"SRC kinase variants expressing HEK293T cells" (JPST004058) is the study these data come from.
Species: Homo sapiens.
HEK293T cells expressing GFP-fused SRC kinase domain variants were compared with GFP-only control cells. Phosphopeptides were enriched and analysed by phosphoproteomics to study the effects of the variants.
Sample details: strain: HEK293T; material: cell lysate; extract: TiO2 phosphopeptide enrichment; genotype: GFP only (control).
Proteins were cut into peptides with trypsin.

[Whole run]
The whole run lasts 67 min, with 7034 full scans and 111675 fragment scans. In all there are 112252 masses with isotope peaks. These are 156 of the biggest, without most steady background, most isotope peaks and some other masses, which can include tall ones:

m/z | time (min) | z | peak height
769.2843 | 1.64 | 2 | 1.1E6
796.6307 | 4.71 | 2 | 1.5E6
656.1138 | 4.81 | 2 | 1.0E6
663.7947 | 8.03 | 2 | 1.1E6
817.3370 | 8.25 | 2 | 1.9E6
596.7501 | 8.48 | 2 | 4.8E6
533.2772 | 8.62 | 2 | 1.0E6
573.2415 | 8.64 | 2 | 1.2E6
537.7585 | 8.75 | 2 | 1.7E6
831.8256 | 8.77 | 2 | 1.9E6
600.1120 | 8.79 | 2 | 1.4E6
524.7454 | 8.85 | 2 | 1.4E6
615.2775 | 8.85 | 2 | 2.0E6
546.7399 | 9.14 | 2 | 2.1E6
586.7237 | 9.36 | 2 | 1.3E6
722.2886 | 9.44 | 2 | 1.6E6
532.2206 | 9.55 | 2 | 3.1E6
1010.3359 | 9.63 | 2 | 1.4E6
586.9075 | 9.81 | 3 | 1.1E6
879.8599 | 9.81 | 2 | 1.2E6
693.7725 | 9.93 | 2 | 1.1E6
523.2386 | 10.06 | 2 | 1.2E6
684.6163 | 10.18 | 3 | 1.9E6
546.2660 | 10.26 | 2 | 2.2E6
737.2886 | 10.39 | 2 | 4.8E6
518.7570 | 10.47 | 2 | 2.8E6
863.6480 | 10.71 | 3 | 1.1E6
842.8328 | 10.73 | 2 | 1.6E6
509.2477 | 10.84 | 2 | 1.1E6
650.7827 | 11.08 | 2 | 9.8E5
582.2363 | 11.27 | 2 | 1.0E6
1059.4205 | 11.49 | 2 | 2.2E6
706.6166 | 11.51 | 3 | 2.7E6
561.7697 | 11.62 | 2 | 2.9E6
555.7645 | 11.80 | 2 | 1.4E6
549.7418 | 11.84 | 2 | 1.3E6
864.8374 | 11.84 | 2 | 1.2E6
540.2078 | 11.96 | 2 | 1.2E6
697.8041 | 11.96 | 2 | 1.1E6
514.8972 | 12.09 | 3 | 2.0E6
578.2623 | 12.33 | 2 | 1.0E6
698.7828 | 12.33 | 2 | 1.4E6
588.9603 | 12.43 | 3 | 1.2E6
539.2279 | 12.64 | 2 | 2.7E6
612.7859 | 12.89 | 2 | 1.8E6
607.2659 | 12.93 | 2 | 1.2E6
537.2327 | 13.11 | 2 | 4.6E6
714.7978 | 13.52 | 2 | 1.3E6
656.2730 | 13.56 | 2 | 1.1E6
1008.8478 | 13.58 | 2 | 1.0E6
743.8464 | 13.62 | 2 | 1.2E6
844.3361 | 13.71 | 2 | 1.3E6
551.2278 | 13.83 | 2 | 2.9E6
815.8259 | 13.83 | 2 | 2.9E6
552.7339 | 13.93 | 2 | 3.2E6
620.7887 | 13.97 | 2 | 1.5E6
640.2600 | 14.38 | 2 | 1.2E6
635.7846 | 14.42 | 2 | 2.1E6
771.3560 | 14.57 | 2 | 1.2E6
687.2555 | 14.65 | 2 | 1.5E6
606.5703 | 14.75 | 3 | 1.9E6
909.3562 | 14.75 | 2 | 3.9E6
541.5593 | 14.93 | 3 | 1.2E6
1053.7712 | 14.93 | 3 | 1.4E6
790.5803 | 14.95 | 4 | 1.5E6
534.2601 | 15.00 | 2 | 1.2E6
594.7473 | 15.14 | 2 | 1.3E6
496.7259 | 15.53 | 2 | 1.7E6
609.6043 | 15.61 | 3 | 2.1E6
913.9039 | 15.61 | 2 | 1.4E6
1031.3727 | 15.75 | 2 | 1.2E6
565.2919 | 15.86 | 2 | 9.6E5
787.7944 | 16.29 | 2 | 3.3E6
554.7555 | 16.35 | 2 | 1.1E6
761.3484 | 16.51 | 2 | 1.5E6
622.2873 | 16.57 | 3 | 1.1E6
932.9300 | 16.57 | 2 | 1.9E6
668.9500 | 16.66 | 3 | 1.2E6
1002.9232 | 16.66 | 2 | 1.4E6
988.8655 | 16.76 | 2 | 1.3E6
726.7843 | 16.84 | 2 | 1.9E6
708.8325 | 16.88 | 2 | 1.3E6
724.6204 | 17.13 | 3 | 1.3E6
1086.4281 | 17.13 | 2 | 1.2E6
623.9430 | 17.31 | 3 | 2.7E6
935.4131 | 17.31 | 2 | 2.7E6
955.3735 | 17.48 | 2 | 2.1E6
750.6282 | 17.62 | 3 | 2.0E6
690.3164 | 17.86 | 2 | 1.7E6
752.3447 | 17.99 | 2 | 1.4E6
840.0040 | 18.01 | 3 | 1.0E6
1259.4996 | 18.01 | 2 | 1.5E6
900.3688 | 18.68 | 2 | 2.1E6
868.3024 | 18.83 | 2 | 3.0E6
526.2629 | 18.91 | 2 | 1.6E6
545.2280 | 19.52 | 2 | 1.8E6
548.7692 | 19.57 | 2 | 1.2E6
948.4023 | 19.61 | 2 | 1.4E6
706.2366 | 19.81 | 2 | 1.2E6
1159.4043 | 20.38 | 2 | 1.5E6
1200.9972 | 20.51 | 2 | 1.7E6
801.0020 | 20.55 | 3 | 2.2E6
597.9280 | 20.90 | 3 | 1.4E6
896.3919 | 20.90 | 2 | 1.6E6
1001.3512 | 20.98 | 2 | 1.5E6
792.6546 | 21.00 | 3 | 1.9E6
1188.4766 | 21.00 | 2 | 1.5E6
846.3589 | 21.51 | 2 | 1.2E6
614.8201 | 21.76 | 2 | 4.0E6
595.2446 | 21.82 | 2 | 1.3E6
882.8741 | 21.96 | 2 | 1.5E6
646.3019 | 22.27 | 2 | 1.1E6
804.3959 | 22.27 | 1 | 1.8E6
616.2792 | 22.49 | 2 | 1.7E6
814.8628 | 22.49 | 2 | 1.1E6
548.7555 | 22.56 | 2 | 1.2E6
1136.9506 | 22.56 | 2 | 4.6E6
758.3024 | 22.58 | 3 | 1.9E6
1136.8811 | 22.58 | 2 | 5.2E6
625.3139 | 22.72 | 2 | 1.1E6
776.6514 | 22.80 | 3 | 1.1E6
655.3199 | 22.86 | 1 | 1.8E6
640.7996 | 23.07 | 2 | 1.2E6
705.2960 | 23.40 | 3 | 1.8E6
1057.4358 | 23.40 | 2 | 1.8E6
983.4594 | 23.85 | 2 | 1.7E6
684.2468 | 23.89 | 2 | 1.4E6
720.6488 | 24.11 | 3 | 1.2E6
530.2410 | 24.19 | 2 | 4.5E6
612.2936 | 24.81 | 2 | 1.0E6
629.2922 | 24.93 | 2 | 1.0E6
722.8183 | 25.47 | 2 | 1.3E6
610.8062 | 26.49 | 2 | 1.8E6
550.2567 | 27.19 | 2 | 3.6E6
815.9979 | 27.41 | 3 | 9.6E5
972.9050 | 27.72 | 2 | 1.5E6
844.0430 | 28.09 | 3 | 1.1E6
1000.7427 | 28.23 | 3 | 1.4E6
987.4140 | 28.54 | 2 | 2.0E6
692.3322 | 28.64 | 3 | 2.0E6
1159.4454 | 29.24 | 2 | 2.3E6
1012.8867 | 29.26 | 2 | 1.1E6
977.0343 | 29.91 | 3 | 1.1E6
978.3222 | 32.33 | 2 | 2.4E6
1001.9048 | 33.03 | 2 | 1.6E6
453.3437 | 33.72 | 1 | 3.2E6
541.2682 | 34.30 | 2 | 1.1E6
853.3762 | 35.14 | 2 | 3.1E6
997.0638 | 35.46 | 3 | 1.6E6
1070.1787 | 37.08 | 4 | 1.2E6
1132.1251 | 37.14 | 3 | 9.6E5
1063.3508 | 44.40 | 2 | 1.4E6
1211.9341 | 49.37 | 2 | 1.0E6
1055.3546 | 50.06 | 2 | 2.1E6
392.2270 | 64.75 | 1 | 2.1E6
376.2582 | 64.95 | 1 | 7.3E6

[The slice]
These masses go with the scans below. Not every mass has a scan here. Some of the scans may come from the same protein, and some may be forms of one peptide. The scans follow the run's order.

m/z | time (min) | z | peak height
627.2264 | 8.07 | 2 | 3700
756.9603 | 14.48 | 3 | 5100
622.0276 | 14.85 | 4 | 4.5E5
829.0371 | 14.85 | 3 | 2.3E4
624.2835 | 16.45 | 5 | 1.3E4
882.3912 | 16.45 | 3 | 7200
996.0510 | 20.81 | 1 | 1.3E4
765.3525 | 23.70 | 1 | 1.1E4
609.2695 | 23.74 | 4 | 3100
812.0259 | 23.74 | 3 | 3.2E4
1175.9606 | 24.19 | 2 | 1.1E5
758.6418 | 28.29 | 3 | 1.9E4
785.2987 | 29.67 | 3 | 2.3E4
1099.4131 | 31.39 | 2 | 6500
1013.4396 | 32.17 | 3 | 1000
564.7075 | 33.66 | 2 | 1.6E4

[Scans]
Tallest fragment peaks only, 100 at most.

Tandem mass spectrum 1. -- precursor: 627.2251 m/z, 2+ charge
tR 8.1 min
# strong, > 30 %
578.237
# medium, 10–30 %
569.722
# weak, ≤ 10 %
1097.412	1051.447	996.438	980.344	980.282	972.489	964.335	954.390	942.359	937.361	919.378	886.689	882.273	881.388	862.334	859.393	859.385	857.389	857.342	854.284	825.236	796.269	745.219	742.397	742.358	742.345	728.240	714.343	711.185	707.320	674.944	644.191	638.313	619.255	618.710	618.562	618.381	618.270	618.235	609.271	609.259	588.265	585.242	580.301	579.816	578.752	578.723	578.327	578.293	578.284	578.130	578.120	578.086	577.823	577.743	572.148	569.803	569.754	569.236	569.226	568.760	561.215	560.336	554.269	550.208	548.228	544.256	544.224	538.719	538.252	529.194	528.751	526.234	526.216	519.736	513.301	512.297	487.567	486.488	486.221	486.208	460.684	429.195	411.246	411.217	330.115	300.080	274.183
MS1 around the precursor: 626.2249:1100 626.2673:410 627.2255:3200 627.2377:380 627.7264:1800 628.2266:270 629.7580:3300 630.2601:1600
Match: S(ph)DNDDDTHVR (55%); else other (45%)
From: Insulin receptor substrate 4 (IRS4, O14654), if the peptide is right
Assigned peaks:
- 274.183: y2
- 411.246: y3
- 512.297: y4
- 742.345: y6
- 857.389: y7
- 429.195: y7^2
- 486.208: y8^2
- 980.282: b8
- 954.390: y8-NH3
- 644.191: b6-H3PO4
- 745.219: b7-H3PO4
- 882.273: b8-H3PO4
- 578.237: p-H3PO4^2
- 618.710: p-NH3^2

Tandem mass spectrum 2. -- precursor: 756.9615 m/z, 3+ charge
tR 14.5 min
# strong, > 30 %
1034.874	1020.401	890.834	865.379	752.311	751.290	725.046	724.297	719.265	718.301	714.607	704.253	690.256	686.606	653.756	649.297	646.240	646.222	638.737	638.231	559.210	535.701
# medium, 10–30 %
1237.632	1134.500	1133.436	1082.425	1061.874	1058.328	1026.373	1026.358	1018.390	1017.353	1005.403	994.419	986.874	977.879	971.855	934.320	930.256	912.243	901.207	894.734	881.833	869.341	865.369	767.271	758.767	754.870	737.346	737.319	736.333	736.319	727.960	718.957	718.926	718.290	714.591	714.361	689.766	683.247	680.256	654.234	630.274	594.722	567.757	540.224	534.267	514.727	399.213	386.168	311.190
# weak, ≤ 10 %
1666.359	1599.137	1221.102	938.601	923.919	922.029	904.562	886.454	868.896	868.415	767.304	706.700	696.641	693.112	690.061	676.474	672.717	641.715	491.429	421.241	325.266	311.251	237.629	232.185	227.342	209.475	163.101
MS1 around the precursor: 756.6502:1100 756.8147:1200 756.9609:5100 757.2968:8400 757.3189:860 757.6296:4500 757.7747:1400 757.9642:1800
Match: LSQC(cam)SSKDS(ph)DSEESDC(cam)NIK (40%); else LSQC(cam)S(ph)SKDSDSEESDC(cam)NIK (25%); else LSQC(cam)SSKDSDS(ph)EESDC(cam)NIK (15%); else LSQC(cam)SS(ph)KDSDSEESDC(cam)NIK (15%)
Localization is not certain.
From: Exonuclease 1 (EXO1, Q9UQ84)
Assigned peaks under the best match:
- 534.267: y4
- 649.297: y5
- 736.333: y6
- 865.369: y7
- 994.419: y8
- 890.834: y15^2
- 1034.874: y17^2
- 690.256: y17^3
- 719.265: y18^3
- 594.722: b10^2
- 638.231: b11^2
- 767.271: b13^2
- 1061.874: b18^2
- 881.833: y15-H2O^2
- 1026.358: y17-NH3^2
- 559.210: b5-NH3
- 646.240: b6-NH3
- 653.756: b12-H3PO4^2
- 718.290: b13-H3PO4^2
- 758.767: b13-NH3^2
- 724.297: p-H3PO4^3
- 751.290: p-NH3^3
- 638.737: b11^2 13C

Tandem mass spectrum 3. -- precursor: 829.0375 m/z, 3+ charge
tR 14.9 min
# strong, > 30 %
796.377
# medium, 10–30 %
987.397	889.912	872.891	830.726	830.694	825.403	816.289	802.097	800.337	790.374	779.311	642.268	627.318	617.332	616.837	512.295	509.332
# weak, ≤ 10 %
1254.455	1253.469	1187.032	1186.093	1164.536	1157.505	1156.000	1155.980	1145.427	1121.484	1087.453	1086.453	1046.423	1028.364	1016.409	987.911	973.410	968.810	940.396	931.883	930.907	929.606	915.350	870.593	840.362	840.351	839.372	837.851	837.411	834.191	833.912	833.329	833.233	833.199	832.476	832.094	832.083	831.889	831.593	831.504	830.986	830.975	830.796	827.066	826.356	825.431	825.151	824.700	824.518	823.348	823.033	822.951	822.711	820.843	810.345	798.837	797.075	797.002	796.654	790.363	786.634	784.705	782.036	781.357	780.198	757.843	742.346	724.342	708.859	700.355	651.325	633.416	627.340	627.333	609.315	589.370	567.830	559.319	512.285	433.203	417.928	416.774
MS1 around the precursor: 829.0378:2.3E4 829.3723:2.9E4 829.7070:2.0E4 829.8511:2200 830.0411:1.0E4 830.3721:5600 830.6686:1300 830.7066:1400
Match: RVPRPPEREDS(ph)DNDDDTHVR (99%)
From: Insulin receptor substrate 4 (IRS4, O14654)
Assigned peaks:
- 512.295: y4
- 627.318: y5
- 742.346: y6
- 1086.453: y9
- 509.332: b4
- 832.476: b7
- 559.319: b9^2
- 616.837: b10^2
- 757.843: b12^2
- 987.397: b16^2
- 1156.000: b19^2
- 609.315: y5-H2O
- 724.342: y6-H2O
- 839.372: y7-H2O
- 840.351: y7-NH3
- 708.859: b12-H3PO4^2
- 796.377: p-H3PO4^3
- 823.033: p-H2O^3
- 823.348: p-NH3^3
- 1087.453: y9 13C

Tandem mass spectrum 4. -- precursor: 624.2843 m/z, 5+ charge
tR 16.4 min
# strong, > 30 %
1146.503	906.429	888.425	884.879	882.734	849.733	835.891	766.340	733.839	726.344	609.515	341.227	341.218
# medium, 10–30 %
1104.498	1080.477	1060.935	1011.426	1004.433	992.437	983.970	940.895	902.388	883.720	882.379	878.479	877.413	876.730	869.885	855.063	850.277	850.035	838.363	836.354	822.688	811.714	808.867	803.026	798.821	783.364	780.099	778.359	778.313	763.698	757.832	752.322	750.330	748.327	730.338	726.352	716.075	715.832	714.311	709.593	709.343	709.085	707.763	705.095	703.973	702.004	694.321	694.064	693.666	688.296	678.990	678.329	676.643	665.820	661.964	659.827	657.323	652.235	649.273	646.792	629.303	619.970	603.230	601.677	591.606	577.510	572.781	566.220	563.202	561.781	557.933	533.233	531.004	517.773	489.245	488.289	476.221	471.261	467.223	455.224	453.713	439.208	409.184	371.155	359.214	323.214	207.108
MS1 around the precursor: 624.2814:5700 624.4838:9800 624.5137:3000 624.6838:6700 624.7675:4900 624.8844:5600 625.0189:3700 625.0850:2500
Match: DAASKPSGEGSFSKPGDGGS(ph)PSKPSDHEPPK (55%); else DAASKPSGEGSFSKPGDGGSPS(ph)KPSDHEPPK (35%)
Localization is not certain.
From: Insulin receptor substrate 4 (IRS4, O14654)
Assigned peaks under the best match:
- 341.218: y3
- 906.429: y8
- 453.713: y8^2
- 517.773: y9^2
- 750.330: y14^2
- 836.354: y16^2
- 884.879: y17^2
- 992.437: y19^2
- 661.964: y19^3
- 850.035: y25^3
- 882.379: y26^3
- 657.323: b7
- 888.425: y8-H2O
- 835.891: y17-H3PO4^2
- 455.224: b5-H2O
- 1146.503: b24-NH3^2
- 780.099: p^4
- 371.155: internal PSGE
- 566.220: internal PSDHE

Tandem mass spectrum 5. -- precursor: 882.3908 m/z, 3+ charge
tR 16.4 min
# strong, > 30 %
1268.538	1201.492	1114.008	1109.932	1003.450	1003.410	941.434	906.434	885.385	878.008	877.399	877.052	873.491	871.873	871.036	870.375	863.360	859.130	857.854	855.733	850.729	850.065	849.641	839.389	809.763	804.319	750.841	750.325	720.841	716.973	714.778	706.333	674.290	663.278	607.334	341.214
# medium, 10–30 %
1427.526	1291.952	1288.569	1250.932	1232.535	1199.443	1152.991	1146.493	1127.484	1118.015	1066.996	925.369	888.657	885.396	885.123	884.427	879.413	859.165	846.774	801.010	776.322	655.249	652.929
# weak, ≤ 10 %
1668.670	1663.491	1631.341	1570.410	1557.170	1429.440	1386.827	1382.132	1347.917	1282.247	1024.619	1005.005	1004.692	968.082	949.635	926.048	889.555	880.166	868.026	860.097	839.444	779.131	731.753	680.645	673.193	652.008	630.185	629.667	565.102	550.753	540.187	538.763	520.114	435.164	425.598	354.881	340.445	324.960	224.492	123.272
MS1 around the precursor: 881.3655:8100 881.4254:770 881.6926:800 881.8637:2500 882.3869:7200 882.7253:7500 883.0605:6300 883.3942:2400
Match: none found

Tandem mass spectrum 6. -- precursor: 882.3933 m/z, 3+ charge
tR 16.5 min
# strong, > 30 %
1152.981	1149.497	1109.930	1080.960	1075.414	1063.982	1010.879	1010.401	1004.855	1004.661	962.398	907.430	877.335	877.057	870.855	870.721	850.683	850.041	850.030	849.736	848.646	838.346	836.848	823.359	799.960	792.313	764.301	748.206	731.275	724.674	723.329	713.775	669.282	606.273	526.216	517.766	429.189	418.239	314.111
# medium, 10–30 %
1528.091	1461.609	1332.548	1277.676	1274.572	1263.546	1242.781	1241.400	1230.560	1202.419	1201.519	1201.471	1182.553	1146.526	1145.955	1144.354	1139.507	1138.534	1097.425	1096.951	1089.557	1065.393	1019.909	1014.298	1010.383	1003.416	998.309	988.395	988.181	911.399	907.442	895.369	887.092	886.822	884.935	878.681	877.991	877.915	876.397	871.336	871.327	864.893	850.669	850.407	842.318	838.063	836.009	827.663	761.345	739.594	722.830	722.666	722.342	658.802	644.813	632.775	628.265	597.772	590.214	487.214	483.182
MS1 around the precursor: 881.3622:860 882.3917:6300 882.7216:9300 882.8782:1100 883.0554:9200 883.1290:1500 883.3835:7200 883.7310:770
Match: unknown

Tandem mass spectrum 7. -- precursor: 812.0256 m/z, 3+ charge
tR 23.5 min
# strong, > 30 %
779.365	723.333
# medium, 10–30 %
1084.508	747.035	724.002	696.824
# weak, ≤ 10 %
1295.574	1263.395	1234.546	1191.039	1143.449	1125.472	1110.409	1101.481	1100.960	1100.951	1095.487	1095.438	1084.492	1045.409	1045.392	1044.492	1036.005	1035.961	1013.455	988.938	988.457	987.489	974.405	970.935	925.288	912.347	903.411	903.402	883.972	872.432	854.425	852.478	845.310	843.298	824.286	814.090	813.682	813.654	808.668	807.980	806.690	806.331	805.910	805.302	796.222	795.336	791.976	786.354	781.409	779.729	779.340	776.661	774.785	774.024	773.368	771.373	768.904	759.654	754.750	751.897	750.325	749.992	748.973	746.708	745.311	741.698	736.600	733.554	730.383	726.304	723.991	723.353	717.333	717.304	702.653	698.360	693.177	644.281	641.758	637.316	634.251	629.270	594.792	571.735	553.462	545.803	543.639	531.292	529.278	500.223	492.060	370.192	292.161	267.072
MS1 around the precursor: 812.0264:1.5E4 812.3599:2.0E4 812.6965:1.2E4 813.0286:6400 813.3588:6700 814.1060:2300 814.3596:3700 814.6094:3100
Match: VS(ph)PPPAPS(ph)PPKAPDTNKEDDSK (90%)
From: Insulin receptor substrate 4 (IRS4, O14654)
Assigned peaks:
- 771.373: y14^2
- 903.402: y16^2
- 1035.961: y19^2
- 1084.492: y20^2
- 723.333: y20^3
- 267.072: b2
- 629.270: b6
- 1100.960: b20^2
- 854.425: y16-H3PO4^2
- 531.292: b6-H3PO4
- 795.336: b8-H3PO4
- 594.792: b12-H3PO4^2
- 872.432: b17-H3PO4^2
- 1095.487: b21-H3PO4^2
- 779.365: p-H3PO4^3

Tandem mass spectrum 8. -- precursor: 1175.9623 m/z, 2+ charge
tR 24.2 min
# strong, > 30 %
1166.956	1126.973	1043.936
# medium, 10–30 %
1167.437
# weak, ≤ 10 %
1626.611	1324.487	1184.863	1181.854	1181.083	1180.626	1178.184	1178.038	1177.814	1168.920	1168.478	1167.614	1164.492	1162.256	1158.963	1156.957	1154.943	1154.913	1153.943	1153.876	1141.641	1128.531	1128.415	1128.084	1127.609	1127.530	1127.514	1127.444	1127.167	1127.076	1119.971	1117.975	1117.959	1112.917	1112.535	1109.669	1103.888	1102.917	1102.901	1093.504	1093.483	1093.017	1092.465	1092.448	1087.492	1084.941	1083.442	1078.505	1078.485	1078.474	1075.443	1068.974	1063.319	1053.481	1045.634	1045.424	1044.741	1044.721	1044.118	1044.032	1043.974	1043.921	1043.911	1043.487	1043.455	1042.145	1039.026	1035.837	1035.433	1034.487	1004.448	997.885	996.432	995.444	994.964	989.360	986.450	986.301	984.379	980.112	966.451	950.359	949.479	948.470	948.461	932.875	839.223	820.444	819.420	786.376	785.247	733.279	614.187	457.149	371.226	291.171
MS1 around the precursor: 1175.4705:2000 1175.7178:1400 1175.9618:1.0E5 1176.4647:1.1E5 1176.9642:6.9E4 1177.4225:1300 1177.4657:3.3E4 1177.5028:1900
Match: S(ph)PGYESESS(ph)RYESQNTELK (30%); else S(ph)PGYESES(ph)SRYESQNTELK (25%); else S(ph)PGYES(ph)ESSRYESQNTELK (25%); else other (20%)
Localization is not certain.
From: Zinc finger protein 768 (ZNF768, Q9H5H4), if the peptide is right
Assigned peaks under the best match:
- 819.420: y7
- 948.461: y8
- 1043.936: y17^2
- 1092.465: y18^2
- 614.187: b5
- 1102.901: b18^2
- 371.226: y3-H2O
- 1093.504: y9-H2O
- 966.451: y16-H3PO4^2
- 1035.433: y17-NH3^2
- 1043.487: y18-H3PO4^2
- 1083.442: y18-H2O^2
- 986.301: b9-H3PO4
- 1126.973: p-H3PO4^2
- 1166.956: p-H2O^2
- 1167.437: p-NH3^2

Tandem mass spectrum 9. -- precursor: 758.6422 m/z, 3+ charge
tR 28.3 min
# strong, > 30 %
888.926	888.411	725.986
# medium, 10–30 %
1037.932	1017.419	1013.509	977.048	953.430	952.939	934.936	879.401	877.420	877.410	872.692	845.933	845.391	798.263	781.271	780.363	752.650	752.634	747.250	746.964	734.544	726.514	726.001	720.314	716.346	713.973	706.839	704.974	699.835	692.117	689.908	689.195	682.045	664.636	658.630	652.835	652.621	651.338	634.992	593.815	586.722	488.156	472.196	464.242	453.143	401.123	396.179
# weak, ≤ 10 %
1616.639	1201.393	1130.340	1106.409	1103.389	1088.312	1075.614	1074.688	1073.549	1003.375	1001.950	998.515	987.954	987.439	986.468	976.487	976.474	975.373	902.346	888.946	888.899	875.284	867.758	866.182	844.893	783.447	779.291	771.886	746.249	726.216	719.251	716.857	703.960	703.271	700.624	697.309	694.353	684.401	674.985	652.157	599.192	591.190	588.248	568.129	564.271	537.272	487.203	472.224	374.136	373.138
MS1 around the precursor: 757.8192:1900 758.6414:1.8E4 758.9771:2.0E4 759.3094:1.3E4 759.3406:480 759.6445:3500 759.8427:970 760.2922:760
Match: S(ph)DSESEEEDLPVGEEVC(cam)KR (65%); else SDS(ph)ESEEEDLPVGEEVC(cam)KR (30%)
Localization is not certain.
From: Insulin receptor substrate 4 (IRS4, O14654)
Assigned peaks under the best match:
- 877.420: y7
- 976.487: y8
- 1073.549: y9
- 537.272: y9^2
- 593.815: y10^2
- 651.338: y11^2
- 780.363: y13^2
- 844.893: y14^2
- 888.411: y15^2
- 952.939: y16^2
- 664.636: y17^3
- 1088.312: b9
- 1201.393: b10
- 706.839: y12-H2O^2
- 879.401: y15-H2O^2
- 987.439: y17-H2O^2
- 401.123: b4-H3PO4
- 488.156: b5-H3PO4
- 568.129: b5-H2O
- 746.249: b7-H3PO4
- 875.284: b8-H3PO4
- 1103.389: b10-H3PO4
- 725.986: p-H3PO4^3
- 752.634: p-H2O^3
- 487.203: internal EEDL

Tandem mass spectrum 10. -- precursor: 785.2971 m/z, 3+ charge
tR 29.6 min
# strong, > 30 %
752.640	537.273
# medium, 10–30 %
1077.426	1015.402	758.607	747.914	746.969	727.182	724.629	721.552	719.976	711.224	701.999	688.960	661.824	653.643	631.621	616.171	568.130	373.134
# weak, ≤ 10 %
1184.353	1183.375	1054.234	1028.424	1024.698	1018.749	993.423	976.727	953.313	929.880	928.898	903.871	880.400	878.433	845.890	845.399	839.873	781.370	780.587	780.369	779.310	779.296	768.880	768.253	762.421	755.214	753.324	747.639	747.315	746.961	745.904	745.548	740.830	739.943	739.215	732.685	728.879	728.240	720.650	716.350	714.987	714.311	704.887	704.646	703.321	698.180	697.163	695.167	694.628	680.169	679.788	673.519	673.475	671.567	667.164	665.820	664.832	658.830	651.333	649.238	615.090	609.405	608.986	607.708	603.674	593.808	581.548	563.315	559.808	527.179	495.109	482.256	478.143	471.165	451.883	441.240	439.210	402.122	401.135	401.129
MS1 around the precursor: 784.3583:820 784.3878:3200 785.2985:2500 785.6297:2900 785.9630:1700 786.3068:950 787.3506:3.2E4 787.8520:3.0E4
Match: S(ph)DSES(ph)EEEDLPVGEEVC(cam)KR (55%); else SDS(ph)ES(ph)EEEDLPVGEEVC(cam)KR (25%); else S(ph)DS(ph)ESEEEDLPVGEEVC(cam)KR (10%)
Localization is not certain.
From: Insulin receptor substrate 4 (IRS4, O14654)
Assigned peaks under the best match:
- 439.210: y7^2
- 537.273: y9^2
- 593.808: y10^2
- 651.333: y11^2
- 780.369: y13^2
- 401.129: b4-H3PO4
- 568.130: b5-H3PO4
- 697.163: b6-H3PO4
- 1183.375: b10-H3PO4
- 752.640: p-H3PO4^3
- 779.296: p-H2O^3

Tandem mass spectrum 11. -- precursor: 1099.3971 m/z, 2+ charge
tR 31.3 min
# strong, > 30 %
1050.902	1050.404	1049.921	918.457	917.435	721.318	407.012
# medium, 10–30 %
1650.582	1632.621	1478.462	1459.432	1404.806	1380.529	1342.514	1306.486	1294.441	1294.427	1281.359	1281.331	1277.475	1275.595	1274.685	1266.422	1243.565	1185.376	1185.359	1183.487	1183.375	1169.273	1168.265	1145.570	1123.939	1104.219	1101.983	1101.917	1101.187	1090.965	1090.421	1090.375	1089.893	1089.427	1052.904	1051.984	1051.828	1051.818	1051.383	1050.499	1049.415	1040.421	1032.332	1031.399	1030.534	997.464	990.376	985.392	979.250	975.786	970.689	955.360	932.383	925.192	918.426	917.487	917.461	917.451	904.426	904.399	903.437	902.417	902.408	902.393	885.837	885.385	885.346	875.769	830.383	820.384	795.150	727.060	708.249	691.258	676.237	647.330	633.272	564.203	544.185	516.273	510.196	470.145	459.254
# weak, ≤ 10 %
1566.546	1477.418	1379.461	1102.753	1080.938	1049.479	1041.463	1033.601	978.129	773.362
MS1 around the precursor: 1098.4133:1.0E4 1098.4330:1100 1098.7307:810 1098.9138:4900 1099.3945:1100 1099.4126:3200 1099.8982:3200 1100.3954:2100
Match: S(ph)DS(ph)ESEEEDLPVGEEVC(cam)K (35%); else S(ph)DSES(ph)EEEDLPVGEEVC(cam)K (35%); else SDS(ph)ES(ph)EEEDLPVGEEVC(cam)K (20%)
Localization is not certain.
From: Insulin receptor substrate 4 (IRS4, O14654)
Assigned peaks under the best match:
- 721.318: y6
- 820.384: y7
- 917.435: y8
- 1030.534: y9
- 1145.570: y10
- 795.150: b6
- 1168.265: b9
- 1281.331: b10
- 1183.375: b10-H3PO4
- 1379.461: b12-H3PO4
- 1459.432: b12-H2O
- 1050.404: p-H3PO4^2
- 1090.375: p-H2O^2
- 1169.273: b9 13C

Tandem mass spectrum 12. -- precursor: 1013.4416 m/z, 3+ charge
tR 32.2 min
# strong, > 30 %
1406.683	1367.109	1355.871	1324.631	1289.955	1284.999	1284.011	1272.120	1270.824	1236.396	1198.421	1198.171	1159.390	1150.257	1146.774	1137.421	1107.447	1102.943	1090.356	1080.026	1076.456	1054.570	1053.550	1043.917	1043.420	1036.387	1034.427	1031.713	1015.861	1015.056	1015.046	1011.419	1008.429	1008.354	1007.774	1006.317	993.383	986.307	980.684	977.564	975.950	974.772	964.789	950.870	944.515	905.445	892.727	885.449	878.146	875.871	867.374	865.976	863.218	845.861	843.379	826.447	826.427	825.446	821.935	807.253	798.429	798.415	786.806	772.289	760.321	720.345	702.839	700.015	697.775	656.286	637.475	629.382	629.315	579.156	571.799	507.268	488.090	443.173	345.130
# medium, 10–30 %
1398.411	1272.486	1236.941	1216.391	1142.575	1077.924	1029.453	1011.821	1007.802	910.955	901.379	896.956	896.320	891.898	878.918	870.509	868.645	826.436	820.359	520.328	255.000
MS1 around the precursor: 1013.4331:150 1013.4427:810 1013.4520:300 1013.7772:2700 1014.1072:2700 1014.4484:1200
Match: IKEEEPVEVDS(ph)S(ph)PPDSPASSPC(cam)SPPLK (15%); else IKEEEPVEVDSS(ph)PPDS(ph)PASSPC(cam)SPPLK (15%); else IKEEEPVEVDS(ph)SPPDS(ph)PASSPC(cam)SPPLK (10%); else IKEEEPVEVDSSPPDS(ph)PAS(ph)SPC(cam)SPPLK (5%); else other (55%)
Localization is not certain.
From: Cyclic AMP-dependent transcription factor ATF-7 (ATF7, P17544), if the peptide is right
Assigned peaks under the best match:
- 798.415: y7
- 885.449: y8
- 720.345: y14^2
- 993.383: y18^2
- 1107.447: y20^2
- 629.315: b5
- 825.446: b7
- 1053.550: b9
- 1324.631: y13-H2O
- 1284.011: b23-H2O^2
- 1007.774: p-NH3^3

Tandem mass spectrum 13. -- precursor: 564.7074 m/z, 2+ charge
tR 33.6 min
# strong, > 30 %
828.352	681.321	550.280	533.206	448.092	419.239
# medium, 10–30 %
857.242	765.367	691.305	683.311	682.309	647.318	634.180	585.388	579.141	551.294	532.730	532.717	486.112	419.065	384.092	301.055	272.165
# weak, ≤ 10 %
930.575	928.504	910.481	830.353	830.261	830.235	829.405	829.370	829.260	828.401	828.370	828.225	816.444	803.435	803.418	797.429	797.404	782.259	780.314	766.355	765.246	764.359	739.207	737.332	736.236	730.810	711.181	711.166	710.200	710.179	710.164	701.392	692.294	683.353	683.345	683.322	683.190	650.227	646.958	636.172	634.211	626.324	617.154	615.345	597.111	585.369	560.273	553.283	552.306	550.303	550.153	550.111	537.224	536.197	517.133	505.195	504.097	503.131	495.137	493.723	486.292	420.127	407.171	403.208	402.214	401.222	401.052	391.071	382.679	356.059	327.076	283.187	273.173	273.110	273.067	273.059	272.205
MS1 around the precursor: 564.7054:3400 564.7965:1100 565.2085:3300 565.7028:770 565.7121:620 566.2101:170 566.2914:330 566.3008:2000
Match: GY(ph)M(ox)MMFPR (99%)
From: Insulin receptor substrate 4 (IRS4, O14654)
Assigned peaks:
- 419.239: y3
- 550.280: y4
- 681.321: y5
- 828.352: y6
- 536.197: y7^2
- 301.055: b2
- 448.092: b3
- 579.141: b4
- 710.179: b5
- 857.242: b6
- 402.214: y3-NH3
- 764.359: y6-CH4SO
- 384.092: b3-CH4SO
- 273.067: a2

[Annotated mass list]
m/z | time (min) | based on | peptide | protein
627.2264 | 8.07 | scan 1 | S(ph)DNDDDTHVR (uncertain) | IRS4, if the peptide is right
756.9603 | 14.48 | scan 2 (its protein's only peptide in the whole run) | LSQC(cam)SSKDS(ph)DSEESDC(cam)NIK (site uncertain) | EXO1 (rests on one peptide)
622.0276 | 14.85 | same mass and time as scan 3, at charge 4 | RVPRPPEREDS(ph)DNDDDTHVR | IRS4
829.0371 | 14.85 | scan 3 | RVPRPPEREDS(ph)DNDDDTHVR | IRS4
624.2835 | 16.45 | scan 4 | DAASKPSGEGSFSKPGDGGS(ph)PSKPSDHEPPK (site uncertain) | IRS4
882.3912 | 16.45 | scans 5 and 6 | no label | -
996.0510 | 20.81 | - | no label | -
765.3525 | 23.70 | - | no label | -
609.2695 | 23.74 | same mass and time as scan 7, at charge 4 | VS(ph)PPPAPS(ph)PPKAPDTNKEDDSK | IRS4
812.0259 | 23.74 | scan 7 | VS(ph)PPPAPS(ph)PPKAPDTNKEDDSK | IRS4
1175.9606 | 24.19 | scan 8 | S(ph)PGYESESS(ph)RYESQNTELK (only a guess) | ZNF768, if the peptide is right
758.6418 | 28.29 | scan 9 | S(ph)DSESEEEDLPVGEEVC(cam)KR (site uncertain) | IRS4
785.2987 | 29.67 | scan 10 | S(ph)DSES(ph)EEEDLPVGEEVC(cam)KR (site uncertain) | IRS4
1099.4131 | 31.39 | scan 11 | S(ph)DS(ph)ESEEEDLPVGEEVC(cam)K (site uncertain) | IRS4
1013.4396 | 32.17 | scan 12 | IKEEEPVEVDS(ph)S(ph)PPDSPASSPC(cam)SPPLK (only a guess) | ATF7, if the peptide is right
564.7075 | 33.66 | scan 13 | GY(ph)M(ox)MMFPR | IRS4

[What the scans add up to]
- Scans 3, 4, 7, 9, 10, 11 and 13: 6 peptides of Insulin receptor substrate 4 (IRS4, O14654). These scans cover residues 64-82, 742-771, 853-883 and 1221-1240 of its 1257 residues. Scan 1 may belong here too.